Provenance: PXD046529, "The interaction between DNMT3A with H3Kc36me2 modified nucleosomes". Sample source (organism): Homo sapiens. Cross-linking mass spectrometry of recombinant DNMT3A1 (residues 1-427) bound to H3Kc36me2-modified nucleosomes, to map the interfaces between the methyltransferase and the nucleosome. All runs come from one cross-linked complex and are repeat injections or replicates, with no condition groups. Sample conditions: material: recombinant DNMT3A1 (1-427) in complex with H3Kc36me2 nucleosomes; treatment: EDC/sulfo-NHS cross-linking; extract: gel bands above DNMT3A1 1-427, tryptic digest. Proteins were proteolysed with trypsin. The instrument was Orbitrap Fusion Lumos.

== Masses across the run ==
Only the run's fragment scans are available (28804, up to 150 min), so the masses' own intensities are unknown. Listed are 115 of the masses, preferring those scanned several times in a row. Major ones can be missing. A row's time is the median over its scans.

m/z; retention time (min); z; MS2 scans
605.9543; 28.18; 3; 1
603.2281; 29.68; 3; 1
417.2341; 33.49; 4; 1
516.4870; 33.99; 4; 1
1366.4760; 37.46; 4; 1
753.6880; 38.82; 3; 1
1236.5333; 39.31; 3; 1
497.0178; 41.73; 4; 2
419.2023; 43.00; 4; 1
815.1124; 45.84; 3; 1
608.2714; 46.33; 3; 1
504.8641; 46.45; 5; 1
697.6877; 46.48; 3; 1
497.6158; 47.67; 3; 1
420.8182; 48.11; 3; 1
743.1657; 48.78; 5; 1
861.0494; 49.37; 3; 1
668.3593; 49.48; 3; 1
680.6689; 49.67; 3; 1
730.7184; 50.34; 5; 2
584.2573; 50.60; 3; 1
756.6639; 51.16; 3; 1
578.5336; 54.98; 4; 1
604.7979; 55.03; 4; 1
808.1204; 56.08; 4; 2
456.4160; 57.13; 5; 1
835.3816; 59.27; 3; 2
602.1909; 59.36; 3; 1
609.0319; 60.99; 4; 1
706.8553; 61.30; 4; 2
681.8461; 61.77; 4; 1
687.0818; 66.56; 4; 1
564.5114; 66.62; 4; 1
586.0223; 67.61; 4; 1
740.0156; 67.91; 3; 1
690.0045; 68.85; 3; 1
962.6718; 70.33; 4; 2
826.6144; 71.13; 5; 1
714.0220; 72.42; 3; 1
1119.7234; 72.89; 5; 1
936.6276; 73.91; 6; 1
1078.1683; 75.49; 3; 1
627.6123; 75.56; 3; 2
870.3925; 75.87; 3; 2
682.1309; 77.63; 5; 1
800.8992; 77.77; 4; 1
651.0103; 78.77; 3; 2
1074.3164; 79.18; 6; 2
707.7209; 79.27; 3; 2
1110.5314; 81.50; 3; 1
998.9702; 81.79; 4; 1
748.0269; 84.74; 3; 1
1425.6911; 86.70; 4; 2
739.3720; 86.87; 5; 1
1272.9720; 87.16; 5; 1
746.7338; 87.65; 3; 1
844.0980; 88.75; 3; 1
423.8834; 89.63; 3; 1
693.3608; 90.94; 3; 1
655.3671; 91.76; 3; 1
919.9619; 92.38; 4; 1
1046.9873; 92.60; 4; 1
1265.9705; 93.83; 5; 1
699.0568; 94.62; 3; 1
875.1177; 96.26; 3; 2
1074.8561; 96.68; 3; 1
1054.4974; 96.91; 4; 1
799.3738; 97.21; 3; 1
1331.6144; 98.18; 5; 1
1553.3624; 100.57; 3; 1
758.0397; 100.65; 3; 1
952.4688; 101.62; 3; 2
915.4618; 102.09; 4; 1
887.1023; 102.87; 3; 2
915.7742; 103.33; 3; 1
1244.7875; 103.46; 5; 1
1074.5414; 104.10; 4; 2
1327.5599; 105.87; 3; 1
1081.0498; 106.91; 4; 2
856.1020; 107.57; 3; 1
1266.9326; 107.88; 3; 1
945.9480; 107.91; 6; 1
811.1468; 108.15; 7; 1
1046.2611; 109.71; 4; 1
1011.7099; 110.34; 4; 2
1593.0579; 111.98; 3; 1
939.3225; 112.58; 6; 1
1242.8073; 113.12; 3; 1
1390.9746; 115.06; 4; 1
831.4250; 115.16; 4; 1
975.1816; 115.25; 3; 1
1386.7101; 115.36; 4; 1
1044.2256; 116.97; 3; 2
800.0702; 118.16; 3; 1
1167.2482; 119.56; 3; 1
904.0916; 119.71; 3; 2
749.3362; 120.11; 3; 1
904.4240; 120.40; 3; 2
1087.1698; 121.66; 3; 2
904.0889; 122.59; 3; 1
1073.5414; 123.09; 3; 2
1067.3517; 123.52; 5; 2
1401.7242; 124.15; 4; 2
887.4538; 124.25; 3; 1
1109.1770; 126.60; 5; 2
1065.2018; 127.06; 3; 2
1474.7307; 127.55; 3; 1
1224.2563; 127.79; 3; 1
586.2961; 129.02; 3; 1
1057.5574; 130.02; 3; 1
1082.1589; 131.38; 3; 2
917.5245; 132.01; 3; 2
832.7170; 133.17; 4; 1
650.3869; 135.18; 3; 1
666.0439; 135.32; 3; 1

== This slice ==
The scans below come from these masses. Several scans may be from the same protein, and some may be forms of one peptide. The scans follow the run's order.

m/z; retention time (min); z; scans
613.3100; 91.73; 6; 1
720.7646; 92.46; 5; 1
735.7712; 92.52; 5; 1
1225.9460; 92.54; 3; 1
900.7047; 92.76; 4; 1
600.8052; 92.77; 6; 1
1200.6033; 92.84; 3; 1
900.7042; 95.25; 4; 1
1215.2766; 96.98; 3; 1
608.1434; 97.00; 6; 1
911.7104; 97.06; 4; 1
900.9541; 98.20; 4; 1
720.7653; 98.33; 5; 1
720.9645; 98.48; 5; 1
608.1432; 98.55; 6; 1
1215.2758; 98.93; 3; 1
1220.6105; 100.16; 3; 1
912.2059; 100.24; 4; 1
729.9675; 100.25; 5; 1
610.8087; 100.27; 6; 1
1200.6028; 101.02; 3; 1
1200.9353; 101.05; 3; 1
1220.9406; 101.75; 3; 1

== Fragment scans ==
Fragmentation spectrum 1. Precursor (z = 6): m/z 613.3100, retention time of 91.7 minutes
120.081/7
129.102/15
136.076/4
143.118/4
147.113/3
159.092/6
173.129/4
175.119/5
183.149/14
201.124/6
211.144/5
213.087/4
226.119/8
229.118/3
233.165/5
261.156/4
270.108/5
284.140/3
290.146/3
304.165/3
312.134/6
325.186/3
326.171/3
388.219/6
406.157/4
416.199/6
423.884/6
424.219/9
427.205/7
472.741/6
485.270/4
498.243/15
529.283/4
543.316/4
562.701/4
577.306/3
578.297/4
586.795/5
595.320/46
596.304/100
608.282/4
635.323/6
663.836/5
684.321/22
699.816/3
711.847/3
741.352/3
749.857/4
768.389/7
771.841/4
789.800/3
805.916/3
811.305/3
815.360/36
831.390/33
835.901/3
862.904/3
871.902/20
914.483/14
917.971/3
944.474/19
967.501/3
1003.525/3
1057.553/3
Fragment ions: no assignments
Best hit: not identified

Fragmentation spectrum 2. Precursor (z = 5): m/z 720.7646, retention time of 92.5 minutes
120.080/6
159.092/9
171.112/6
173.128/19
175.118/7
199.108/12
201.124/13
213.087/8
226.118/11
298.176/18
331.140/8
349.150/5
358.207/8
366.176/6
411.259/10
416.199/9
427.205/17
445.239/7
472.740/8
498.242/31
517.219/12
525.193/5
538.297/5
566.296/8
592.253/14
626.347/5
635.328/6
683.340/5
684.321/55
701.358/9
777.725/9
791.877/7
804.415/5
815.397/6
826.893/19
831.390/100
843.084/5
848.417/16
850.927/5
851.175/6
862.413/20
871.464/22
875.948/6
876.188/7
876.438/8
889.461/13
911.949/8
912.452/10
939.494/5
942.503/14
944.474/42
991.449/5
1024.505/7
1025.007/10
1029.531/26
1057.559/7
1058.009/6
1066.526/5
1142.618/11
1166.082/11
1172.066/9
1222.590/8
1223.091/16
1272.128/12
Fragment ions:
m/z 175.118: y1
m/z 427.205: y3
m/z 498.242: y4
m/z 684.321: y5
m/z 831.390: y6
m/z 416.199: y6^2+
m/z 944.474: y7
m/z 472.740: y7^2+
m/z 1057.559: y8
m/z 635.328: y10^2+
m/z 826.893: y15^2+
m/z 862.413: y16^2+
m/z 911.949: y17^2+
m/z 1024.505: y19^2+
m/z 683.340: y19^3+
m/z 201.124: b2
m/z 566.296: b5
m/z 889.461: b15^2+
m/z 1166.082: b22^2+
m/z 777.725: b22^3+
m/z 1272.128: b24^2+
m/z 848.417: b24^3+
m/z 173.128: a2
m/z 538.297: a5
m/z 171.112: internal VA
m/z 213.087: internal PD
m/z 226.118: internal PQ
m/z 366.176: internal VEH
m/z 120.080: imm. F
m/z 159.092: imm. W
m/z 912.452: y17^2+ 13C
m/z 1025.007: y19^2+ 13C
Best hit: VTVEHPDKLEEKFPQVAATGD[-18.0106]GPDIIFWAHDR
Confidence in the match: 20%
Close rivals: VTVEHPDKLEEKFPQVAAT[-18.0106]GDGPDIIFWAHDR, 15%; anything else, 65%
Source protein: Maltose/maltodextrin-binding periplasmic protein (malE, P0AEX9, Escherichia coli), if the peptide is right

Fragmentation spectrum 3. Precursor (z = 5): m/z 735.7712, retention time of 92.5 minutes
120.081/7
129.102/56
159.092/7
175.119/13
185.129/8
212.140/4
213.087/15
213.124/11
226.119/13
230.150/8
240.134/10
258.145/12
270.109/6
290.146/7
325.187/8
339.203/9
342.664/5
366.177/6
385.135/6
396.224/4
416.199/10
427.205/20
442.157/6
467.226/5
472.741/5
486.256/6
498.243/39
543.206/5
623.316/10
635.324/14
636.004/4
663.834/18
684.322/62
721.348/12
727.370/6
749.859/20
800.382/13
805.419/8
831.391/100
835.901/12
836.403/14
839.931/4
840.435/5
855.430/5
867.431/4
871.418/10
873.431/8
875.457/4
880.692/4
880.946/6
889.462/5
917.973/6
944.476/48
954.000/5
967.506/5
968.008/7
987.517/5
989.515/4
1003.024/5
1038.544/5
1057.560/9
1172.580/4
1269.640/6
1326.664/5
Fragment ions:
m/z 175.119: y1
m/z 290.146: y2
m/z 427.205: y3
m/z 498.243: y4
m/z 684.322: y5
m/z 342.664: y5^2+
m/z 831.391: y6
m/z 416.199: y6^2+
m/z 944.476: y7
m/z 472.741: y7^2+
m/z 1057.560: y8
m/z 1172.580: y9
m/z 1269.640: y10
m/z 635.324: y10^2+
m/z 1326.664: y11
m/z 663.834: y11^2+
m/z 721.348: y12^2+
m/z 749.859: y13^2+
m/z 800.382: y14^2+
m/z 835.901: y15^2+
m/z 871.418: y16^2+
m/z 258.145: b2
m/z 486.256: b4
m/z 623.316: b5
m/z 805.419: b13^2+
m/z 917.973: b15^2+
m/z 967.506: b16^2+
m/z 1003.024: b17^2+
m/z 1038.544: b18^2+
m/z 873.431: b24^3+
m/z 240.134: b2-18
m/z 339.203: b3-18
m/z 129.102: a1
m/z 230.150: a2
m/z 213.087: internal PD
m/z 226.119: internal PQ
m/z 270.109: internal DGP
m/z 325.187: internal PQV
m/z 366.177: internal VEH
m/z 385.135: internal DGPD
m/z 396.224: internal PQVA
m/z 467.226: internal TVEH
m/z 120.081: imm. F
m/z 159.092: imm. W
m/z 836.403: y15^2+ 13C
m/z 968.008: b16^2+ 13C
Best hit: [+57.0215]-VTVEHPDKLEEKFPQVAATGDGPDIIFWAHDR
Confidence in the match: 70%
Close rivals: anything else, 30%
Source protein: Maltose/maltodextrin-binding periplasmic protein (malE, P0AEX9, Escherichia coli), if the peptide is right

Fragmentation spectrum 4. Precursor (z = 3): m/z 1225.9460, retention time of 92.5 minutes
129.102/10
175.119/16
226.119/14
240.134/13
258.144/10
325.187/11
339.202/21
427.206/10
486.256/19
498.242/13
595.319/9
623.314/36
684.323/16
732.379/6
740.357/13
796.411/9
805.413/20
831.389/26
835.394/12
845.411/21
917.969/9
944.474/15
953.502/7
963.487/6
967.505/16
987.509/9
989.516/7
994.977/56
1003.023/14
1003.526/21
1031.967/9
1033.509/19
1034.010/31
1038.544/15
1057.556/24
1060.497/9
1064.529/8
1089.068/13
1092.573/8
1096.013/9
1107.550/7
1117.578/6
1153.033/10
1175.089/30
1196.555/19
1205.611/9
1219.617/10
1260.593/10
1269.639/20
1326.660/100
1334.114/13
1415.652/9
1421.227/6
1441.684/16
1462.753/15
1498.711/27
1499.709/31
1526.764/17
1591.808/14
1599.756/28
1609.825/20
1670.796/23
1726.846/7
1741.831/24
Fragment ions:
m/z 175.119: y1
m/z 427.206: y3
m/z 498.242: y4
m/z 684.323: y5
m/z 831.389: y6
m/z 944.474: y7
m/z 1057.556: y8
m/z 1269.639: y10
m/z 1326.660: y11
m/z 1441.684: y12
m/z 1498.711: y13
m/z 1599.756: y14
m/z 1670.796: y15
m/z 1741.831: y16
m/z 1033.509: y19^2+
m/z 732.379: b12^2+
m/z 1003.526: b17^2+
m/z 226.119: internal PQ
m/z 325.187: internal PQV
m/z 486.256: internal DKLE
m/z 1034.010: y19^2+ 13C
m/z 1499.709: y13 13C
Best hit: VTVEHPDKLEEK[+58.0055]FPQVAATGDGPDIIFWAHDR
Confidence in the match: 20%
Close rivals: VTVEHPDK[+58.0055]LEEKFPQVAATGDGPDIIFWAHDR, 20%; anything else, 60%
Source protein: Maltose/maltodextrin-binding periplasmic protein (malE, P0AEX9, Escherichia coli), if the peptide is right

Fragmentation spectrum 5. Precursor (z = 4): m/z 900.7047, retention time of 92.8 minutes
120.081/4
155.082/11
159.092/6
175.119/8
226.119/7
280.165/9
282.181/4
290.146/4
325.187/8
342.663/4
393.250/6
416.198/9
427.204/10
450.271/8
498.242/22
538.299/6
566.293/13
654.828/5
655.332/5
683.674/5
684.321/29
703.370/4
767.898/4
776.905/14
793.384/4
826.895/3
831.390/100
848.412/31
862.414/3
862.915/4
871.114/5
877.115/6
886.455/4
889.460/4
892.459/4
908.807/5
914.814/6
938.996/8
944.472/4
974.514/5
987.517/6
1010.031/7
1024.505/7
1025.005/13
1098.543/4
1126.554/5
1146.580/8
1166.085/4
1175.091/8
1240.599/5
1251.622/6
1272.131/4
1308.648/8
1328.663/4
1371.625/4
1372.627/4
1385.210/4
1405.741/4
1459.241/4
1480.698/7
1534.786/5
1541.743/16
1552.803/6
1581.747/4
Fragment ions:
m/z 175.119: y1
m/z 290.146: y2
m/z 427.204: y3
m/z 498.242: y4
m/z 684.321: y5
m/z 342.663: y5^2+
m/z 831.390: y6
m/z 416.198: y6^2+
m/z 944.472: y7
m/z 1251.622: y10
m/z 1308.648: y11
m/z 654.828: y11^2+
m/z 1480.698: y13
m/z 1581.747: y14
m/z 826.895: y15^2+
m/z 862.414: y16^2+
m/z 1024.505: y19^2+
m/z 566.293: b5
m/z 1405.741: b12
m/z 703.370: b12^2+
m/z 1552.803: b13
m/z 776.905: b13^2+
m/z 889.460: b15^2+
m/z 938.996: b16^2+
m/z 974.514: b17^2+
m/z 1010.031: b18^2+
m/z 1146.580: b21^2+
m/z 1175.091: b22^2+
m/z 1272.131: b24^2+
m/z 848.412: b24^3+
m/z 1328.663: b25^2+
m/z 1385.210: b26^2+
m/z 282.181: b3-18
m/z 1534.786: b13-18
m/z 767.898: b13-18^2+
m/z 1166.085: b22-18^2+
m/z 538.299: a5
m/z 155.082: internal GP
m/z 226.119: internal PQ
m/z 325.187: internal PQV
m/z 120.081: imm. F
m/z 159.092: imm. W
m/z 655.332: y11^2+ 13C
m/z 862.915: y16^2+ 13C
m/z 1025.005: y19^2+ 13C
Best hit: VTVEHPDKLEEKFPQVAATGDGPD[-18.0106]IIFWAHDR
Confidence in the match: 85%
Close rivals: anything else, 15%
Source protein: Maltose/maltodextrin-binding periplasmic protein (malE, P0AEX9, Escherichia coli)

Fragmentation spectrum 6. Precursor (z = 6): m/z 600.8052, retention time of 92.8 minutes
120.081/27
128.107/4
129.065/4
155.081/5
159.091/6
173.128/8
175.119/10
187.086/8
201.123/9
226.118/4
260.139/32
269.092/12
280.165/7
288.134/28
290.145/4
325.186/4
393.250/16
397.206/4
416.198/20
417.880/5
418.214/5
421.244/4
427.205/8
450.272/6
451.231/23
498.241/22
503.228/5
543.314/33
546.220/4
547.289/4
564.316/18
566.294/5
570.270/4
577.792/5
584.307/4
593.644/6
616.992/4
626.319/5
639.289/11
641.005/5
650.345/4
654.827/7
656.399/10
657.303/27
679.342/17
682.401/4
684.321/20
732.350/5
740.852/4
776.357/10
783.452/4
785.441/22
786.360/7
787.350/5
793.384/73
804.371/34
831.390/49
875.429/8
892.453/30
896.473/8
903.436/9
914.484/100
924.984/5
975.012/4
Fragment ions:
m/z 175.119: y1
m/z 290.145: y2
m/z 427.205: y3
m/z 498.241: y4
m/z 684.321: y5
m/z 831.390: y6
m/z 416.198: y6^2+
m/z 577.792: y9^2+
m/z 626.319: y10^2+
m/z 417.880: y10^3+
m/z 654.827: y11^2+
m/z 740.852: y13^2+
m/z 201.123: b2
m/z 566.294: b5
m/z 903.436: y17-17^2+
m/z 173.128: a2
m/z 325.186: internal PQV
m/z 421.244: internal PD[-18.0106]II
m/z 120.081: imm. F
m/z 159.091: imm. W
m/z 418.214: y10^3+ 13C
Best hit: VTVEHPDKLEEKFPQVAATGDGPD[-18.0106]IIFWAHDR
Confidence in the match: 35%
Close rivals: anything else, 65%
Source protein: Maltose/maltodextrin-binding periplasmic protein (malE, P0AEX9, Escherichia coli), if the peptide is right

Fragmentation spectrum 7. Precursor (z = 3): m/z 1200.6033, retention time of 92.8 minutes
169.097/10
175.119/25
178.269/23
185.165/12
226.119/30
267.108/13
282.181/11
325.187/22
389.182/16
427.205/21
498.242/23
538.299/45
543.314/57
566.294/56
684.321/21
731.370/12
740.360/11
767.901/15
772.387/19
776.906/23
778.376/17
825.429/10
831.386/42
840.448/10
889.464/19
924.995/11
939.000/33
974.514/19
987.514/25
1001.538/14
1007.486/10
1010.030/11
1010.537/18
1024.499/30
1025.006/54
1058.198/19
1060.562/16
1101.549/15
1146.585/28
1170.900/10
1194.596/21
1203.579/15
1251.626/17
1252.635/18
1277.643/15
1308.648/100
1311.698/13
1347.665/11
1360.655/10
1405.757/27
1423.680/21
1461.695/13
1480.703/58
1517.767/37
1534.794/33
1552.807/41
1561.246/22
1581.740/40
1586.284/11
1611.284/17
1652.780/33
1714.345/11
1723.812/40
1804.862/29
Same neutral mass as scan 5, in a different charge state and at about the same time. Shared peaks include that scan's y4, y5, y6, y10, y11, y13, y14 and y19^2+.
Fragment ions:
m/z 175.119: y1
m/z 427.205: y3
m/z 498.242: y4
m/z 684.321: y5
m/z 831.386: y6
m/z 1251.626: y10
m/z 1308.648: y11
m/z 1423.680: y12
m/z 1480.703: y13
m/z 1581.740: y14
m/z 1652.780: y15
m/z 1723.812: y16
m/z 1024.499: y19^2+
m/z 1347.665: y24^2+
m/z 1517.767: y27^2+
m/z 1586.284: y28^2+
m/z 566.294: b5
m/z 778.376: b7
m/z 1277.643: b11
m/z 1405.757: b12
m/z 1552.807: b13
m/z 776.906: b13^2+
m/z 825.429: b14^2+
m/z 889.464: b15^2+
m/z 939.000: b16^2+
m/z 974.514: b17^2+
m/z 1010.030: b18^2+
m/z 1060.562: b19^2+
m/z 1146.585: b21^2+
m/z 1804.862: y17-18
m/z 282.181: b3-18
m/z 1001.538: b9-18
m/z 1534.794: b13-18
m/z 767.901: b13-18^2+
m/z 538.299: a5
m/z 1194.596: p-18^3+
m/z 226.119: internal PQ
m/z 267.108: internal EH
m/z 325.187: internal PQV
m/z 1010.537: b18^2+ 13C
m/z 1025.006: y19^2+ 13C
m/z 1252.635: y10 13C
Best hit: VTVEHPDKLEEKFPQVAATGDGPD[-18.0106]IIFWAHDR
Confidence in the match: 85%
Close rivals: anything else, 15%
Source protein: Maltose/maltodextrin-binding periplasmic protein (malE, P0AEX9, Escherichia coli)

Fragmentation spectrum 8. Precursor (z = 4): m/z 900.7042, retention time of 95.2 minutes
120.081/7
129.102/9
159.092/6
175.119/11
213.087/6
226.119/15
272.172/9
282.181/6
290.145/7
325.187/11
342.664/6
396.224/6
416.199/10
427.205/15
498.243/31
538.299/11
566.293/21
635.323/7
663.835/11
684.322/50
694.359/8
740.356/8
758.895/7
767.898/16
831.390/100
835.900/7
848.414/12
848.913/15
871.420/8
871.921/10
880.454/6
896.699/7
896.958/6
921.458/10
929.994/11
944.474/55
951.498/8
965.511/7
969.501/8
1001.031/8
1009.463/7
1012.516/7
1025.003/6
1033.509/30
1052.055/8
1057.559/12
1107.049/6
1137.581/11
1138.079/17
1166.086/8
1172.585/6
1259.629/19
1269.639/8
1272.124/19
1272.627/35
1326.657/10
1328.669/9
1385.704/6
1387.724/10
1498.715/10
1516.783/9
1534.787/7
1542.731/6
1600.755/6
Fragment ions:
m/z 175.119: y1
m/z 290.145: y2
m/z 427.205: y3
m/z 498.243: y4
m/z 684.322: y5
m/z 342.664: y5^2+
m/z 831.390: y6
m/z 416.199: y6^2+
m/z 944.474: y7
m/z 1057.559: y8
m/z 1172.585: y9
m/z 1269.639: y10
m/z 635.323: y10^2+
m/z 1326.657: y11
m/z 663.835: y11^2+
m/z 1498.715: y13
m/z 835.900: y15^2+
m/z 871.420: y16^2+
m/z 1033.509: y19^2+
m/z 1107.049: y20^2+
m/z 566.293: b5
m/z 1259.629: b11
m/z 1387.724: b12
m/z 694.359: b12^2+
m/z 1534.787: b13
m/z 767.898: b13^2+
m/z 880.454: b15^2+
m/z 929.994: b16^2+
m/z 965.511: b17^2+
m/z 1001.031: b18^2+
m/z 1137.581: b21^2+
m/z 1166.086: b22^2+
m/z 1272.124: b24^2+
m/z 848.414: b24^3+
m/z 1328.669: b25^2+
m/z 1025.003: y19-17^2+
m/z 282.181: b3-18
m/z 1516.783: b13-18
m/z 758.895: b13-18^2+
m/z 538.299: a5
m/z 213.087: internal PD
m/z 226.119: internal PQ
m/z 325.187: internal PQV
m/z 396.224: internal PQVA
m/z 120.081: imm. F
m/z 159.092: imm. W
m/z 871.921: y16^2+ 13C
m/z 1138.079: b21^2+ 13C
m/z 1272.627: b24^2+ 13C
Best hit: VTVEHPDKLE[-18.0106]EKFPQVAATGDGPDIIFWAHDR
Confidence in the match: 30%
Close rivals: VTVEHPDKLEE[-18.0106]KFPQVAATGDGPDIIFWAHDR, 30%; VTVEHPD[-18.0106]KLEEKFPQVAATGDGPDIIFWAHDR, 25%; anything else, 15%
Source protein: Maltose/maltodextrin-binding periplasmic protein (malE, P0AEX9, Escherichia coli)

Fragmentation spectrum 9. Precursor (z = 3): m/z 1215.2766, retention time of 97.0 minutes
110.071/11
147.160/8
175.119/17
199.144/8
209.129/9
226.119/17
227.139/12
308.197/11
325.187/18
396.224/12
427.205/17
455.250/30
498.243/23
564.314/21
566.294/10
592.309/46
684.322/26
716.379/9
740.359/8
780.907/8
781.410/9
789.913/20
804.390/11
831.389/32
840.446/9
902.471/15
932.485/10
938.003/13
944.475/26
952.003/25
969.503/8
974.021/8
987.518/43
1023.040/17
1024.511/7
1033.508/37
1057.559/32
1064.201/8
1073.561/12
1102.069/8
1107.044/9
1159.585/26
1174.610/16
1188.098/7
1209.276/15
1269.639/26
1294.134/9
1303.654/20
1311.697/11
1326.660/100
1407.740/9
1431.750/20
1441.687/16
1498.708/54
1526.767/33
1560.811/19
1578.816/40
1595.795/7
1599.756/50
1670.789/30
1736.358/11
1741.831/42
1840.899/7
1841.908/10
Relative to scan 5, the neutral mass is about 44.02 Da heavier. The peaks in common include that scan's y1, y3, y4, y5, y6 and y7. Moved by the same mass, divided by the ion's charge: scan 5's b24^2+ to 1294.134.
Fragment ions:
m/z 175.119: y1
m/z 427.205: y3
m/z 498.243: y4
m/z 684.322: y5
m/z 831.389: y6
m/z 944.475: y7
m/z 1057.559: y8
m/z 1269.639: y10
m/z 1326.660: y11
m/z 1441.687: y12
m/z 1498.708: y13
m/z 1599.756: y14
m/z 1670.789: y15
m/z 1741.831: y16
m/z 1840.899: y17
m/z 1033.508: y19^2+
m/z 1107.044: y20^2+
m/z 1526.767: y27^2+
m/z 227.139: b2
m/z 455.250: b4
m/z 592.309: b5
m/z 804.390: b7
m/z 932.485: b8
m/z 1174.610: b10
m/z 1303.654: b11
m/z 1431.750: b12
m/z 716.379: b12^2+
m/z 1578.816: b13
m/z 789.913: b13^2+
m/z 902.471: b15^2+
m/z 952.003: b16^2+
m/z 987.518: b17^2+
m/z 1023.040: b18^2+
m/z 1073.561: b19^2+
m/z 1102.069: b20^2+
m/z 1159.585: b21^2+
m/z 1188.098: b22^2+
m/z 1294.134: b24^2+
m/z 1024.511: y19-18^2+
m/z 209.129: b2-18
m/z 308.197: b3-18
m/z 1560.811: b13-18
m/z 780.907: b13-18^2+
m/z 199.144: a2
m/z 564.314: a5
m/z 1209.276: p-18^3+
m/z 226.119: internal PQ
m/z 325.187: internal PQV
m/z 396.224: internal PQVA
m/z 110.071: imm. H
m/z 781.410: b13-18^2+ 13C
m/z 1841.908: y17 13C
Best hit: [+26.0157]-VTVEHPDKLEEKFPQVAATGDGPDIIFWAHDR
Confidence in the match: 85%
Close rivals: anything else, 15%
Source protein: Maltose/maltodextrin-binding periplasmic protein (malE, P0AEX9, Escherichia coli)

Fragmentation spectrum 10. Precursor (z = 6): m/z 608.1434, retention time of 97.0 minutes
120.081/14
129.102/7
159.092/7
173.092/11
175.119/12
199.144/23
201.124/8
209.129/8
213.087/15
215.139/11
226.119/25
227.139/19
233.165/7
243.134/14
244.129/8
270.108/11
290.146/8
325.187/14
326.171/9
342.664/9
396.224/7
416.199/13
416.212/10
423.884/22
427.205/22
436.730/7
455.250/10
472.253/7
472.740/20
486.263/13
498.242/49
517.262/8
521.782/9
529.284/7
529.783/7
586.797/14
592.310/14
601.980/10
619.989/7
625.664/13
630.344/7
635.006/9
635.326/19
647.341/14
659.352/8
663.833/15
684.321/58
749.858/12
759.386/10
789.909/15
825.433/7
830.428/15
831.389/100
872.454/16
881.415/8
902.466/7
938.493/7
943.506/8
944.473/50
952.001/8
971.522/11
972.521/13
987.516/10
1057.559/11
Same neutral mass as scan 9, at another charge and at about the same time. Shared peaks include that scan's b17^2+, y1, y3, y4, y5, y6, y7 and y8.
Fragment ions:
m/z 175.119: y1
m/z 290.146: y2
m/z 427.205: y3
m/z 498.242: y4
m/z 684.321: y5
m/z 342.664: y5^2+
m/z 831.389: y6
m/z 416.199: y6^2+
m/z 944.473: y7
m/z 472.740: y7^2+
m/z 1057.559: y8
m/z 529.284: y8^2+
m/z 586.797: y9^2+
m/z 635.326: y10^2+
m/z 423.884: y10^3+
m/z 663.833: y11^2+
m/z 749.858: y13^2+
m/z 227.139: b2
m/z 455.250: b4
m/z 592.310: b5
m/z 789.909: b13^2+
m/z 902.466: b15^2+
m/z 601.980: b15^3+
m/z 952.001: b16^2+
m/z 635.006: b16^3+
m/z 987.516: b17^2+
m/z 209.129: b2-18
m/z 199.144: a2
m/z 173.092: internal AT
m/z 201.124: internal TV
m/z 213.087: internal PD
m/z 215.139: internal LE-28
m/z 226.119: internal PQ
m/z 243.134: internal LE
m/z 244.129: internal DK
m/z 270.108: internal DGP
m/z 325.187: internal PQV
m/z 326.171: internal PDI
m/z 396.224: internal PQVA
m/z 472.253: internal FPQV
m/z 120.081: imm. F
m/z 159.092: imm. W
m/z 529.783: y8^2+ 13C
Best hit: [+26.0157]-VTVEHPDKLEEKFPQVAATGDGPDIIFWAHDR
Confidence in the match: 85%
Close rivals: anything else, 15%
Source protein: Maltose/maltodextrin-binding periplasmic protein (malE, P0AEX9, Escherichia coli)

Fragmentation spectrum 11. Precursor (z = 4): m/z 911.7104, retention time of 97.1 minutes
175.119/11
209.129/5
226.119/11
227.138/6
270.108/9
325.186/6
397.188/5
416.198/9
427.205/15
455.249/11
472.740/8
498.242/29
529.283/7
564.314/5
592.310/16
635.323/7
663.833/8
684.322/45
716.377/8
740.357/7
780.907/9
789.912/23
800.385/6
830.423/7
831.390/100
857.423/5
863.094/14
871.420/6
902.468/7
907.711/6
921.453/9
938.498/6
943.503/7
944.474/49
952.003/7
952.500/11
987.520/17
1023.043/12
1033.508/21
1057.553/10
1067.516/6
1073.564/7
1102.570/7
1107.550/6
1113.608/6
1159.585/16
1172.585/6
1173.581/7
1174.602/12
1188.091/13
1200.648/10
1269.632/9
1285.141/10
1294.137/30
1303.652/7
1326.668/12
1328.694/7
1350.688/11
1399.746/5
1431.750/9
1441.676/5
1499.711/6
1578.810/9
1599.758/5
Same neutral mass as scan 10, in a different charge state and at about the same time. The peaks in common include scan 10's y6, y6^2+, y7, y7^2+, y8, y8^2+, y10^2+ and y11^2+.
Fragment ions:
m/z 175.119: y1
m/z 427.205: y3
m/z 498.242: y4
m/z 684.322: y5
m/z 831.390: y6
m/z 416.198: y6^2+
m/z 944.474: y7
m/z 472.740: y7^2+
m/z 1057.553: y8
m/z 529.283: y8^2+
m/z 1172.585: y9
m/z 1269.632: y10
m/z 635.323: y10^2+
m/z 1326.668: y11
m/z 663.833: y11^2+
m/z 1441.676: y12
m/z 1599.758: y14
m/z 800.385: y14^2+
m/z 871.420: y16^2+
m/z 1033.508: y19^2+
m/z 1173.581: y31^3+
m/z 227.138: b2
m/z 455.249: b4
m/z 592.310: b5
m/z 1174.602: b10
m/z 1303.652: b11
m/z 1431.750: b12
m/z 716.377: b12^2+
m/z 1578.810: b13
m/z 789.912: b13^2+
m/z 902.468: b15^2+
m/z 952.003: b16^2+
m/z 987.520: b17^2+
m/z 1023.043: b18^2+
m/z 1073.564: b19^2+
m/z 1159.585: b21^2+
m/z 1188.091: b22^2+
m/z 1294.137: b24^2+
m/z 863.094: b24^3+
m/z 1350.688: b25^2+
m/z 209.129: b2-18
m/z 780.907: b13-18^2+
m/z 1285.141: b24-18^2+
m/z 564.314: a5
m/z 226.119: internal PQ
m/z 270.108: internal DGP
m/z 325.186: internal PQV
m/z 952.500: b16^2+ 13C
Best hit: [+26.0157]-VTVEHPDKLEEKFPQVAATGDGPDIIFWAHDR
Confidence in the match: 85%
Close rivals: anything else, 15%
Source protein: Maltose/maltodextrin-binding periplasmic protein (malE, P0AEX9, Escherichia coli)

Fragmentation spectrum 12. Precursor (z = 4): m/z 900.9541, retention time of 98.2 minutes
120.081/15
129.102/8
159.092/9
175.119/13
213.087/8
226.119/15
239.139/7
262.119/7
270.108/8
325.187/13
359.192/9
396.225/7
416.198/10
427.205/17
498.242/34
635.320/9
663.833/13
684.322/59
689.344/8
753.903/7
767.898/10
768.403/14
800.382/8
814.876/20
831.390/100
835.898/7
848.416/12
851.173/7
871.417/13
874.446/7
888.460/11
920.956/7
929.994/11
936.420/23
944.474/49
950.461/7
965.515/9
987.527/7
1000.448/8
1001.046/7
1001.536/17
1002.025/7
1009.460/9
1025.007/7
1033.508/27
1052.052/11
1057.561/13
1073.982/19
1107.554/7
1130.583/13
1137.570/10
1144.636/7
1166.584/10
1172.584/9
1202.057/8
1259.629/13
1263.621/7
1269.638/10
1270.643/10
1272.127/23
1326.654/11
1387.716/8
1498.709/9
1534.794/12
Fragment ions: no assignments
Best hit: unidentified

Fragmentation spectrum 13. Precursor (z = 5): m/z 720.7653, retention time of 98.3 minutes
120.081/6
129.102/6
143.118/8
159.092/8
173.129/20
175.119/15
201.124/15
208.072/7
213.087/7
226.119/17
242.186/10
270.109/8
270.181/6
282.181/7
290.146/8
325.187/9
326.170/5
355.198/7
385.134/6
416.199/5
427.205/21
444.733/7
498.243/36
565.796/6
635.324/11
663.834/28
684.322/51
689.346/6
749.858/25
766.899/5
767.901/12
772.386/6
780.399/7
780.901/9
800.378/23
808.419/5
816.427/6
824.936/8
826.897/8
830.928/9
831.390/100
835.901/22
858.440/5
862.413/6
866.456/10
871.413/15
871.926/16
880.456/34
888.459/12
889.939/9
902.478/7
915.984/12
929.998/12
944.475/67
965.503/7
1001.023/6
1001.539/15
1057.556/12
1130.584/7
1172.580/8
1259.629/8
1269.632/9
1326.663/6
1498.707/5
Fragment ions:
m/z 175.119: y1
m/z 290.146: y2
m/z 427.205: y3
m/z 498.243: y4
m/z 684.322: y5
m/z 831.390: y6
m/z 416.199: y6^2+
m/z 944.475: y7
m/z 1057.556: y8
m/z 1172.580: y9
m/z 1269.632: y10
m/z 635.324: y10^2+
m/z 1326.663: y11
m/z 663.834: y11^2+
m/z 1498.707: y13
m/z 749.858: y13^2+
m/z 800.378: y14^2+
m/z 835.901: y15^2+
m/z 871.413: y16^2+
m/z 689.346: y19^3+
m/z 201.124: b2
m/z 888.459: b8
m/z 444.733: b8^2+
m/z 1001.539: b9
m/z 1130.584: b10
m/z 565.796: b10^2+
m/z 1259.629: b11
m/z 767.901: b13^2+
m/z 816.427: b14^2+
m/z 880.456: b15^2+
m/z 965.503: b17^2+
m/z 1001.023: b18^2+
m/z 826.897: y15-18^2+
m/z 862.413: y16-18^2+
m/z 282.181: b3-18
m/z 173.129: a2
m/z 213.087: internal PD
m/z 226.119: internal PQ
m/z 242.186: internal KL
m/z 270.109: internal DGP
m/z 325.187: internal PQV
m/z 326.170: internal PDI
m/z 385.134: internal DGPD
m/z 120.081: imm. F
m/z 159.092: imm. W
Best hit: VTVE[-18.0106]HPDKLEEKFPQVAATGDGPDIIFWAHDR
Confidence in the match: 40%
Close rivals: VTVEHPD[-18.0106]KLEEKFPQVAATGDGPDIIFWAHDR, 35%; anything else, 25%
Source protein: Maltose/maltodextrin-binding periplasmic protein (malE, P0AEX9, Escherichia coli), if the peptide is right

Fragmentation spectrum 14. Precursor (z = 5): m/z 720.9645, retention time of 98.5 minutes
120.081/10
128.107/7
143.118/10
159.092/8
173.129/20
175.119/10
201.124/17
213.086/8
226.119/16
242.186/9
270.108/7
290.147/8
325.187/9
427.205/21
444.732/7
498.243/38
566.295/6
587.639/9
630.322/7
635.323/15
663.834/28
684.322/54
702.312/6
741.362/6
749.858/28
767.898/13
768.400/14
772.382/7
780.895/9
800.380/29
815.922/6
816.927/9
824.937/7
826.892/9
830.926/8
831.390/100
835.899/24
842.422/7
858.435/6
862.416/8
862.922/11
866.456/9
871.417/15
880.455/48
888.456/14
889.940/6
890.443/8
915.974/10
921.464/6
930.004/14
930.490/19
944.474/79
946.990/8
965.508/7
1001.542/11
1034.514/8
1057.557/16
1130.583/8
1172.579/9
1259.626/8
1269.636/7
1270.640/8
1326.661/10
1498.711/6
Fragment ions: no assignments
Best hit: unassigned

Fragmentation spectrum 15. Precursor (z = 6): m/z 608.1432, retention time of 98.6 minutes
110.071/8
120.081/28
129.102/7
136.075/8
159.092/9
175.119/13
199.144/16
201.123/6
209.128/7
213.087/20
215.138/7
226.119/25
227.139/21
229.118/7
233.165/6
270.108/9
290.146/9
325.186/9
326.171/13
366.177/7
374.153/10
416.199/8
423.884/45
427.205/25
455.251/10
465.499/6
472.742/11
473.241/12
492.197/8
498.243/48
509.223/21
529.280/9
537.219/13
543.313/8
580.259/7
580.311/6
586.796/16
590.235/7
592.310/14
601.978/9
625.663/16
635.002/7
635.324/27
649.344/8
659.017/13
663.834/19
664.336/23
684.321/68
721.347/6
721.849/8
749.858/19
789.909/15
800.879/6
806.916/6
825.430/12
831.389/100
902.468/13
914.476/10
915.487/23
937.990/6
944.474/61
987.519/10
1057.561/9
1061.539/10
The same precursor as scan 10, but 2 min later. Shared peaks include that scan's y7^2+, y8, y8^2+, y9^2+, y10^2+, y10^3+, y11^2+ and y13^2+.
Fragment ions:
m/z 175.119: y1
m/z 290.146: y2
m/z 427.205: y3
m/z 498.243: y4
m/z 684.321: y5
m/z 831.389: y6
m/z 416.199: y6^2+
m/z 944.474: y7
m/z 472.742: y7^2+
m/z 1057.561: y8
m/z 529.280: y8^2+
m/z 586.796: y9^2+
m/z 635.324: y10^2+
m/z 423.884: y10^3+
m/z 663.834: y11^2+
m/z 721.347: y12^2+
m/z 749.858: y13^2+
m/z 227.139: b2
m/z 455.251: b4
m/z 592.310: b5
m/z 789.909: b13^2+
m/z 902.468: b15^2+
m/z 601.978: b15^3+
m/z 635.002: b16^3+
m/z 987.519: b17^2+
m/z 209.128: b2-18
m/z 914.476: b8-18
m/z 199.144: a2
m/z 201.123: internal TV
m/z 213.087: internal PD
m/z 226.119: internal PQ
m/z 229.118: internal VE
m/z 270.108: internal DGP
m/z 325.186: internal PQV
m/z 326.171: internal PDI
m/z 366.177: internal VEH
m/z 110.071: imm. H
m/z 120.081: imm. F
m/z 159.092: imm. W
m/z 473.241: y7^2+ 13C
m/z 664.336: y11^2+ 13C
m/z 721.849: y12^2+ 13C
Best hit: [+26.0157]-VTVEHPDKLEEKFPQVAATGDGPDIIFWAHDR
Confidence in the match: 85%
Close rivals: anything else, 15%
Source protein: Maltose/maltodextrin-binding periplasmic protein (malE, P0AEX9, Escherichia coli)

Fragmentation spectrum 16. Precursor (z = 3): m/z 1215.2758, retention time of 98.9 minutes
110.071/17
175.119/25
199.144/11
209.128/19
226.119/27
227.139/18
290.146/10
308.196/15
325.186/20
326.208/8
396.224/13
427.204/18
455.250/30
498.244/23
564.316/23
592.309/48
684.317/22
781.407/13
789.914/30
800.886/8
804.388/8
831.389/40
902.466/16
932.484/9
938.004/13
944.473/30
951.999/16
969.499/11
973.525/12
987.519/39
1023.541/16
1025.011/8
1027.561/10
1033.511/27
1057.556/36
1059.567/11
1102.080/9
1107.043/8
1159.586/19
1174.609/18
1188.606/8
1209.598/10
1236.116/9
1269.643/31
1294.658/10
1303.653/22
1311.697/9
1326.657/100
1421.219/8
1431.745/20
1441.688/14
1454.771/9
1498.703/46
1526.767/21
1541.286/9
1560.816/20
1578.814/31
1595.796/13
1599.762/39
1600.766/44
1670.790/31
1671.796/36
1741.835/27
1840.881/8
Same precursor as scan 9, but 2 min later. The peaks in common include scan 9's y13, y14, y15, y16, y17, y19^2+, y20^2+ and y27^2+.
Fragment ions:
m/z 175.119: y1
m/z 290.146: y2
m/z 427.204: y3
m/z 498.244: y4
m/z 684.317: y5
m/z 831.389: y6
m/z 944.473: y7
m/z 1057.556: y8
m/z 1269.643: y10
m/z 1326.657: y11
m/z 1441.688: y12
m/z 1498.703: y13
m/z 1599.762: y14
m/z 1670.790: y15
m/z 1741.835: y16
m/z 1840.881: y17
m/z 1033.511: y19^2+
m/z 1107.043: y20^2+
m/z 1526.767: y27^2+
m/z 227.139: b2
m/z 326.208: b3
m/z 455.250: b4
m/z 592.309: b5
m/z 804.388: b7
m/z 932.484: b8
m/z 1174.609: b10
m/z 1303.653: b11
m/z 1431.745: b12
m/z 1578.814: b13
m/z 789.914: b13^2+
m/z 902.466: b15^2+
m/z 951.999: b16^2+
m/z 987.519: b17^2+
m/z 1102.080: b20^2+
m/z 1159.586: b21^2+
m/z 209.128: b2-18
m/z 308.196: b3-18
m/z 1027.561: b9-18
m/z 1560.816: b13-18
m/z 199.144: a2
m/z 564.316: a5
m/z 1209.598: p-17^3+
m/z 226.119: internal PQ
m/z 325.186: internal PQV
m/z 396.224: internal PQVA
m/z 110.071: imm. H
m/z 1600.766: y14 13C
m/z 1671.796: y15 13C
Best hit: [+26.0157]-VTVEHPDKLEEKFPQVAATGDGPDIIFWAHDR
Confidence in the match: 85%
Close rivals: anything else, 15%
Source protein: Maltose/maltodextrin-binding periplasmic protein (malE, P0AEX9, Escherichia coli)

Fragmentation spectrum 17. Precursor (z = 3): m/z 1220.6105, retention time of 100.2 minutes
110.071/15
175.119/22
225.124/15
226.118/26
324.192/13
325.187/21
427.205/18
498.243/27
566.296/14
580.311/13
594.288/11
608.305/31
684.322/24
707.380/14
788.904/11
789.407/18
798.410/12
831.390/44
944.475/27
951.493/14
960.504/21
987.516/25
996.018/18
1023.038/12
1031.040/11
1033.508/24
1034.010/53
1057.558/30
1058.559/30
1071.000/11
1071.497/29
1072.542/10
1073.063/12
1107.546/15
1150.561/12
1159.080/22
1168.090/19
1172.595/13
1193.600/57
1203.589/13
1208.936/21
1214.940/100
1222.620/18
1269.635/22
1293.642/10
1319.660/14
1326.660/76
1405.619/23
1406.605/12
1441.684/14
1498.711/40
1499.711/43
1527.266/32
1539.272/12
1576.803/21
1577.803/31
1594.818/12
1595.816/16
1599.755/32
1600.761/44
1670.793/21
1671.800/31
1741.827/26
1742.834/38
Compared with scan 10, this peptide measures about 15.99 Da heavier. Shared peaks include that scan's y1, y3, y4, y5, y6, y7 and y8. Shifted by that mass: that scan's b5 to 608.305.
Fragment ions:
m/z 175.119: y1
m/z 427.205: y3
m/z 498.243: y4
m/z 684.322: y5
m/z 831.390: y6
m/z 944.475: y7
m/z 1057.558: y8
m/z 1172.595: y9
m/z 1269.635: y10
m/z 1326.660: y11
m/z 1441.684: y12
m/z 1498.711: y13
m/z 1599.755: y14
m/z 1670.793: y15
m/z 1741.827: y16
m/z 1033.508: y19^2+
m/z 608.305: b5
m/z 1319.660: b11
m/z 1594.818: b13
m/z 1031.040: b18^2+
m/z 225.124: b2-18
m/z 324.192: b3-18
m/z 1576.803: b13-18
m/z 788.904: b13-18^2+
m/z 951.493: b16-17^2+
m/z 1159.080: b21-17^2+
m/z 580.311: a5
m/z 1214.940: p-17^3+
m/z 226.118: internal PQ
m/z 325.187: internal PQV
m/z 110.071: imm. H
m/z 789.407: b13-18^2+ 13C
m/z 1034.010: y19^2+ 13C
m/z 1058.559: y8 13C
m/z 1499.711: y13 13C
m/z 1577.803: b13-18 13C
m/z 1595.816: b13 13C
m/z 1600.761: y14 13C
m/z 1671.800: y15 13C
m/z 1742.834: y16 13C
Best hit: [+42.0106]-VTVEHPDKLEEKFPQVAATGDGPDIIFWAHDR
Confidence in the match: 60%
Close rivals: anything else, 40%
Source protein: Maltose/maltodextrin-binding periplasmic protein (malE, P0AEX9, Escherichia coli), if the peptide is right

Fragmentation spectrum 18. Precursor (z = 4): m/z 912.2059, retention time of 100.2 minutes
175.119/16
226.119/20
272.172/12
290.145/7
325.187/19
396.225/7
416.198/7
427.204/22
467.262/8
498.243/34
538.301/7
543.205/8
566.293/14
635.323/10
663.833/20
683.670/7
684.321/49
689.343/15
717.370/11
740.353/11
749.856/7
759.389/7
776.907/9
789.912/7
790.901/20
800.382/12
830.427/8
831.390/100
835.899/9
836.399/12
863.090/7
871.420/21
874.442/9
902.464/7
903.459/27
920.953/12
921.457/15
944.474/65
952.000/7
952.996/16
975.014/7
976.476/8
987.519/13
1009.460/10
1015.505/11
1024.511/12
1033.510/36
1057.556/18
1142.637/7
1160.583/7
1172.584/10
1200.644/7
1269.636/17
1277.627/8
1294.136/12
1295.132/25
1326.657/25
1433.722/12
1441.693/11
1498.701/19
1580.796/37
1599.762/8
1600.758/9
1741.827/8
Relative to scan 10, the neutral mass is about 1.98 Da heavier. Recurring here: that scan's y5, y6, y6^2+, y7, y8, y10^2+, y11^2+ and y13^2+. Moved by the same mass, divided by the ion's charge: that scan's b13^2+ to 790.901, b15^2+ to 903.459, b16^2+ to 952.996.
Fragment ions:
m/z 175.119: y1
m/z 290.145: y2
m/z 427.204: y3
m/z 498.243: y4
m/z 684.321: y5
m/z 831.390: y6
m/z 416.198: y6^2+
m/z 944.474: y7
m/z 1057.556: y8
m/z 1172.584: y9
m/z 1269.636: y10
m/z 635.323: y10^2+
m/z 1326.657: y11
m/z 663.833: y11^2+
m/z 1441.693: y12
m/z 1498.701: y13
m/z 749.856: y13^2+
m/z 1599.762: y14
m/z 800.382: y14^2+
m/z 835.899: y15^2+
m/z 1741.827: y16
m/z 871.420: y16^2+
m/z 920.953: y17^2+
m/z 1033.510: y19^2+
m/z 689.343: y19^3+
m/z 566.293: b5
m/z 1277.627: b11
m/z 1433.722: b12
m/z 717.370: b12^2+
m/z 1580.796: b13
m/z 790.901: b13^2+
m/z 903.459: b15^2+
m/z 952.996: b16^2+
m/z 1160.583: b21^2+
m/z 1295.132: b24^2+
m/z 976.476: y18-17^2+
m/z 1024.511: y19-18^2+
m/z 830.427: b14-18^2+
m/z 1015.505: b18-17^2+
m/z 538.301: a5
m/z 226.119: internal PQ
m/z 325.187: internal PQV
m/z 396.225: internal PQVA
m/z 467.262: internal PQVAA
m/z 836.399: y15^2+ 13C
m/z 921.457: y17^2+ 13C
m/z 1600.758: y14 13C
Best hit: VTVEHPDKLEEK[+27.9949]FPQVAATGDGPDIIFWAHDR
Confidence in the match: 85%
Close rivals: anything else, 15%
Source protein: Maltose/maltodextrin-binding periplasmic protein (malE, P0AEX9, Escherichia coli)

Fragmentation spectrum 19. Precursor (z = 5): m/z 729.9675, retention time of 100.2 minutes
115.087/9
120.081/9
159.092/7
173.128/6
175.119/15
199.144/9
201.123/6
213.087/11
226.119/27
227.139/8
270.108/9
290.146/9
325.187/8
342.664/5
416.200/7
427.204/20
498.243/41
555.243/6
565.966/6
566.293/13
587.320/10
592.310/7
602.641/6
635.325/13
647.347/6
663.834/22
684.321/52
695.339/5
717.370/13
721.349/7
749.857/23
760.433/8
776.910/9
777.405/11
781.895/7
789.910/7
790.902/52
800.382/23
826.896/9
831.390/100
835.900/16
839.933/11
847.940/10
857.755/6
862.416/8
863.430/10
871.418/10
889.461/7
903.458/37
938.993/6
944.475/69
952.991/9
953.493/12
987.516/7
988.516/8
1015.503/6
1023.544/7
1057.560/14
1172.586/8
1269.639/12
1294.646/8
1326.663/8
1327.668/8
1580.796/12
Same neutral mass as scan 18, in a different charge state and at about the same time. The peaks in common include that scan's y10, y10^2+, y11, y11^2+, y13^2+, y14^2+, y15^2+ and y16^2+.
Fragment ions:
m/z 175.119: y1
m/z 290.146: y2
m/z 427.204: y3
m/z 498.243: y4
m/z 684.321: y5
m/z 342.664: y5^2+
m/z 831.390: y6
m/z 416.200: y6^2+
m/z 944.475: y7
m/z 1057.560: y8
m/z 1172.586: y9
m/z 1269.639: y10
m/z 635.325: y10^2+
m/z 1326.663: y11
m/z 663.834: y11^2+
m/z 721.349: y12^2+
m/z 749.857: y13^2+
m/z 800.382: y14^2+
m/z 835.900: y15^2+
m/z 871.418: y16^2+
m/z 201.123: b2
m/z 566.293: b5
m/z 717.370: b12^2+
m/z 1580.796: b13
m/z 790.902: b13^2+
m/z 903.458: b15^2+
m/z 602.641: b15^3+
m/z 952.991: b16^2+
m/z 988.516: b17^2+
m/z 826.896: y15-18^2+
m/z 862.416: y16-18^2+
m/z 781.895: b13-18^2+
m/z 173.128: a2
m/z 213.087: internal PD
m/z 226.119: internal PQ
m/z 270.108: internal DGP
m/z 325.187: internal PQV
m/z 120.081: imm. F
m/z 159.092: imm. W
m/z 953.493: b16^2+ 13C
m/z 1327.668: y11 13C
Best hit: VTVEHPDKLEEK[+27.9949]FPQVAATGDGPDIIFWAHDR
Confidence in the match: 80%
Close rivals: VTVEHPDK[+27.9949]LEEKFPQVAATGDGPDIIFWAHDR, 10%
Source protein: Maltose/maltodextrin-binding periplasmic protein (malE, P0AEX9, Escherichia coli)

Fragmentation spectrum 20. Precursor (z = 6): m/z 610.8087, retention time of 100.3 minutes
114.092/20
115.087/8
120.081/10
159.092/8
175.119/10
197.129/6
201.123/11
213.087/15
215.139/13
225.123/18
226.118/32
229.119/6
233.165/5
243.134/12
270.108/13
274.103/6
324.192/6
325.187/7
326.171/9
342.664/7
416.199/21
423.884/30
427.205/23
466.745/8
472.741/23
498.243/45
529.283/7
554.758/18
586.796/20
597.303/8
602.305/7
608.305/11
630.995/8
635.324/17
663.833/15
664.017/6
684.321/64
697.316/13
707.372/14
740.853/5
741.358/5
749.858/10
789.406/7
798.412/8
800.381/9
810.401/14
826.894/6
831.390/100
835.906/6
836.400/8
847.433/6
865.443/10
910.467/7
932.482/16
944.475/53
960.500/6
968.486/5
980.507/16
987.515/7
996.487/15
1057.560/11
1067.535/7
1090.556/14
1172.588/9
Against scan 18, the neutral mass is about 14.01 Da heavier. Recurring here: scan 18's y7, y8, y9, y10^2+, y11^2+, y13^2+, y14^2+ and y15^2+. Shifted by that mass, divided by the ion's charge: that scan's b15^2+ to 910.467.
Fragment ions:
m/z 175.119: y1
m/z 427.205: y3
m/z 498.243: y4
m/z 684.321: y5
m/z 342.664: y5^2+
m/z 831.390: y6
m/z 416.199: y6^2+
m/z 944.475: y7
m/z 472.741: y7^2+
m/z 1057.560: y8
m/z 529.283: y8^2+
m/z 1172.588: y9
m/z 586.796: y9^2+
m/z 635.324: y10^2+
m/z 423.884: y10^3+
m/z 663.833: y11^2+
m/z 749.858: y13^2+
m/z 800.381: y14^2+
m/z 835.906: y15^2+
m/z 243.134: b2
m/z 608.305: b5
m/z 910.467: b15^2+
m/z 664.017: b17^3+
m/z 740.853: y13-18^2+
m/z 826.894: y15-18^2+
m/z 225.123: b2-18
m/z 324.192: b3-18
m/z 114.092: a1
m/z 215.139: a2
m/z 201.123: internal TV
m/z 213.087: internal PD
m/z 226.118: internal PQ
m/z 229.119: internal VE
m/z 270.108: internal DGP
m/z 274.103: internal TGD
m/z 325.187: internal PQV
m/z 326.171: internal PDI
m/z 120.081: imm. F
m/z 159.092: imm. W
m/z 741.358: y13-18^2+ 13C
m/z 836.400: y15^2+ 13C
Best hit: [+42.0106]-VTVEHPDKLEEKFPQVAATGDGPDIIFWAHDR
Confidence in the match: 85%
Close rivals: anything else, 15%
Source protein: Maltose/maltodextrin-binding periplasmic protein (malE, P0AEX9, Escherichia coli)

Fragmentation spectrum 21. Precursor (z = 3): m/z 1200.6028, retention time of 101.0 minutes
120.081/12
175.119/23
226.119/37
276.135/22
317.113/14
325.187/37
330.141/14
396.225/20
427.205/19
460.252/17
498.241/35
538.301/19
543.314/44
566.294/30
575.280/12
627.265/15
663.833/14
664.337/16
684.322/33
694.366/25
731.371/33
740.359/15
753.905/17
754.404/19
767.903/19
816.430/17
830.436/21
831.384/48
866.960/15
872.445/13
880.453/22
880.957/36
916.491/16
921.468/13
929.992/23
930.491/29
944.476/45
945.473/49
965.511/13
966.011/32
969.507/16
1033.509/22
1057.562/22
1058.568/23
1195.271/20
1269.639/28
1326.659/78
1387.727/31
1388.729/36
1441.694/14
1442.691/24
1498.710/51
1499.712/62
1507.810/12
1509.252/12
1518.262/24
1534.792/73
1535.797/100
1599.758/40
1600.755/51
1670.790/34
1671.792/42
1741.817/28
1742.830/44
Fragment ions:
m/z 175.119: y1
m/z 427.205: y3
m/z 498.241: y4
m/z 684.322: y5
m/z 831.384: y6
m/z 944.476: y7
m/z 1057.562: y8
m/z 1269.639: y10
m/z 1326.659: y11
m/z 663.833: y11^2+
m/z 1441.694: y12
m/z 1498.710: y13
m/z 1599.758: y14
m/z 1670.790: y15
m/z 1741.817: y16
m/z 1033.509: y19^2+
m/z 566.294: b5
m/z 1387.727: b12
m/z 694.366: b12^2+
m/z 1534.792: b13
m/z 767.903: b13^2+
m/z 816.430: b14^2+
m/z 880.453: b15^2+
m/z 929.992: b16^2+
m/z 965.511: b17^2+
m/z 1509.252: y27-17^2+
m/z 921.468: b16-17^2+
m/z 538.301: a5
m/z 226.119: internal PQ
m/z 325.187: internal PQV
m/z 396.225: internal PQVA
m/z 120.081: imm. F
m/z 664.337: y11^2+ 13C
m/z 880.957: b15^2+ 13C
m/z 930.491: b16^2+ 13C
m/z 945.473: y7 13C
m/z 1058.568: y8 13C
m/z 1388.729: b12 13C
m/z 1442.691: y12 13C
m/z 1499.712: y13 13C
m/z 1535.797: b13 13C
m/z 1600.755: y14 13C
m/z 1671.792: y15 13C
m/z 1742.830: y16 13C
Best hit: VTVEHPDKLE[-18.0106]EKFPQVAATGDGPDIIFWAHDR
Confidence in the match: 25%
Close rivals: VTVEHPDKLEE[-18.0106]KFPQVAATGDGPDIIFWAHDR, 25%; VTVEHPD[-18.0106]KLEEKFPQVAATGDGPDIIFWAHDR, 25%; anything else, 25%
Source protein: Maltose/maltodextrin-binding periplasmic protein (malE, P0AEX9, Escherichia coli), if the peptide is right

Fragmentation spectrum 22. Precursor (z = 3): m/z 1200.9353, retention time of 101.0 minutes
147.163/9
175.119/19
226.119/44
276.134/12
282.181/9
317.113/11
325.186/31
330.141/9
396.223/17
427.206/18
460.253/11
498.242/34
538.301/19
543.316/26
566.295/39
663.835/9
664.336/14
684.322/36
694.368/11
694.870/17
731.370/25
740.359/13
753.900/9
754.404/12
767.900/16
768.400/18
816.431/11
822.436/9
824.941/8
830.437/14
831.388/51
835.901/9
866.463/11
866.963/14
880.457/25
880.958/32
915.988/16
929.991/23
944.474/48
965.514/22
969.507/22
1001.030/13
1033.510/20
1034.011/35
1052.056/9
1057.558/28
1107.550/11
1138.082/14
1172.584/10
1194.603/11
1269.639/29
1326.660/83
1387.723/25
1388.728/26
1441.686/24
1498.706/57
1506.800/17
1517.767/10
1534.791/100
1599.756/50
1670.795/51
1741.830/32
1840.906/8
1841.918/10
Fragment ions: no assignments
Best hit: unknown

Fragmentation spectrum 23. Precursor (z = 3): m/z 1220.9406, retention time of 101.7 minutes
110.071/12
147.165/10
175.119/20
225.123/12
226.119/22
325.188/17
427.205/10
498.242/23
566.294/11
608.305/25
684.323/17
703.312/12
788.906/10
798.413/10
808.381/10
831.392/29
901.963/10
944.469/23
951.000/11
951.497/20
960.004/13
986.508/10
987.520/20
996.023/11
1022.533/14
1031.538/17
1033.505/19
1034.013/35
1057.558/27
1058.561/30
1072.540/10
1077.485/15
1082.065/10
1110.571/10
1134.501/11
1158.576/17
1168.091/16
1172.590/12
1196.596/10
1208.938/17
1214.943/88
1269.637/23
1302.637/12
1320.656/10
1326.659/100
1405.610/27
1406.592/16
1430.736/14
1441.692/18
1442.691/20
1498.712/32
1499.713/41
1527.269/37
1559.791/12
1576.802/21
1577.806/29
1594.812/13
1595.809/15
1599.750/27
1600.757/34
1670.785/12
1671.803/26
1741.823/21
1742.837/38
Fragment ions:
m/z 175.119: y1
m/z 427.205: y3
m/z 498.242: y4
m/z 684.323: y5
m/z 831.392: y6
m/z 944.469: y7
m/z 1057.558: y8
m/z 1172.590: y9
m/z 1269.637: y10
m/z 1326.659: y11
m/z 1441.692: y12
m/z 1498.712: y13
m/z 1599.750: y14
m/z 1670.785: y15
m/z 1741.823: y16
m/z 1033.505: y19^2+
m/z 566.294: b5
m/z 1320.656: b11
m/z 1595.809: b13
m/z 798.413: b13^2+
m/z 996.023: b17^2+
m/z 1031.538: b18^2+
m/z 1082.065: b19^2+
m/z 1110.571: b20^2+
m/z 1168.091: b21^2+
m/z 1196.596: b22^2+
m/z 1302.637: b24^2+
m/z 1430.736: b12-18
m/z 1577.806: b13-18
m/z 901.963: b15-18^2+
m/z 951.497: b16-18^2+
m/z 1022.533: b18-18^2+
m/z 1214.943: p-18^3+
m/z 226.119: internal PQ
m/z 325.188: internal PQV
m/z 110.071: imm. H
m/z 1034.013: y19^2+ 13C
m/z 1058.561: y8 13C
m/z 1442.691: y12 13C
m/z 1499.713: y13 13C
m/z 1600.757: y14 13C
m/z 1742.837: y16 13C
Best hit: VTVEHPDK[+43.0058]LEEKFPQVAATGDGPDIIFWAHDR
Confidence in the match: 35%
Close rivals: [+43.0058]-VTVEHPDKLEEKFPQVAATGDGPDIIFWAHDR, 30%; VTVEHPDKLEEK[+43.0058]FPQVAATGDGPDIIFWAHDR, 10%; anything else, 25%
Source protein: Maltose/maltodextrin-binding periplasmic protein (malE, P0AEX9, Escherichia coli), if the peptide is right

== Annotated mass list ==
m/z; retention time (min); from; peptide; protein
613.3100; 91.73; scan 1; unassigned; -
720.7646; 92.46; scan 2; VTVEHPDKLEEKFPQVAATGD[-18.0106]GPDIIFWAHDR (only a guess); malE, if the peptide is right
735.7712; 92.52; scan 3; [+57.0215]-VTVEHPDKLEEKFPQVAATGDGPDIIFWAHDR (uncertain); malE, if the peptide is right
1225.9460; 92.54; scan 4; VTVEHPDKLEEK[+58.0055]FPQVAATGDGPDIIFWAHDR (only a guess); malE, if the peptide is right
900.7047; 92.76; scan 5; VTVEHPDKLEEKFPQVAATGDGPD[-18.0106]IIFWAHDR; malE
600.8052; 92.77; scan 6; VTVEHPDKLEEKFPQVAATGDGPD[-18.0106]IIFWAHDR (only a guess); malE, if the peptide is right
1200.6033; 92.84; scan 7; VTVEHPDKLEEKFPQVAATGDGPD[-18.0106]IIFWAHDR; malE
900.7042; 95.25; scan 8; VTVEHPDKLE[-18.0106]EKFPQVAATGDGPDIIFWAHDR (site uncertain); malE
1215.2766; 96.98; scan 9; [+26.0157]-VTVEHPDKLEEKFPQVAATGDGPDIIFWAHDR; malE
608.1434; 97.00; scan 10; [+26.0157]-VTVEHPDKLEEKFPQVAATGDGPDIIFWAHDR; malE
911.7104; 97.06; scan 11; [+26.0157]-VTVEHPDKLEEKFPQVAATGDGPDIIFWAHDR; malE
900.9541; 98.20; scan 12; unassigned; -
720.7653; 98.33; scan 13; VTVE[-18.0106]HPDKLEEKFPQVAATGDGPDIIFWAHDR (only a guess); malE, if the peptide is right
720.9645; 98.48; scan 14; unassigned; -
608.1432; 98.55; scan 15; [+26.0157]-VTVEHPDKLEEKFPQVAATGDGPDIIFWAHDR; malE
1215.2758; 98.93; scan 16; [+26.0157]-VTVEHPDKLEEKFPQVAATGDGPDIIFWAHDR; malE
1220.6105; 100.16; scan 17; [+42.0106]-VTVEHPDKLEEKFPQVAATGDGPDIIFWAHDR (uncertain); malE, if the peptide is right
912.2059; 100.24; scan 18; VTVEHPDKLEEK[+27.9949]FPQVAATGDGPDIIFWAHDR; malE
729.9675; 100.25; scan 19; VTVEHPDKLEEK[+27.9949]FPQVAATGDGPDIIFWAHDR (site uncertain); malE
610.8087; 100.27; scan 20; [+42.0106]-VTVEHPDKLEEKFPQVAATGDGPDIIFWAHDR; malE
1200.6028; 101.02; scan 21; VTVEHPDKLE[-18.0106]EKFPQVAATGDGPDIIFWAHDR (only a guess); malE, if the peptide is right
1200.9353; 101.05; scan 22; unassigned; -
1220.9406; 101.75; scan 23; VTVEHPDK[+43.0058]LEEKFPQVAATGDGPDIIFWAHDR (only a guess); malE, if the peptide is right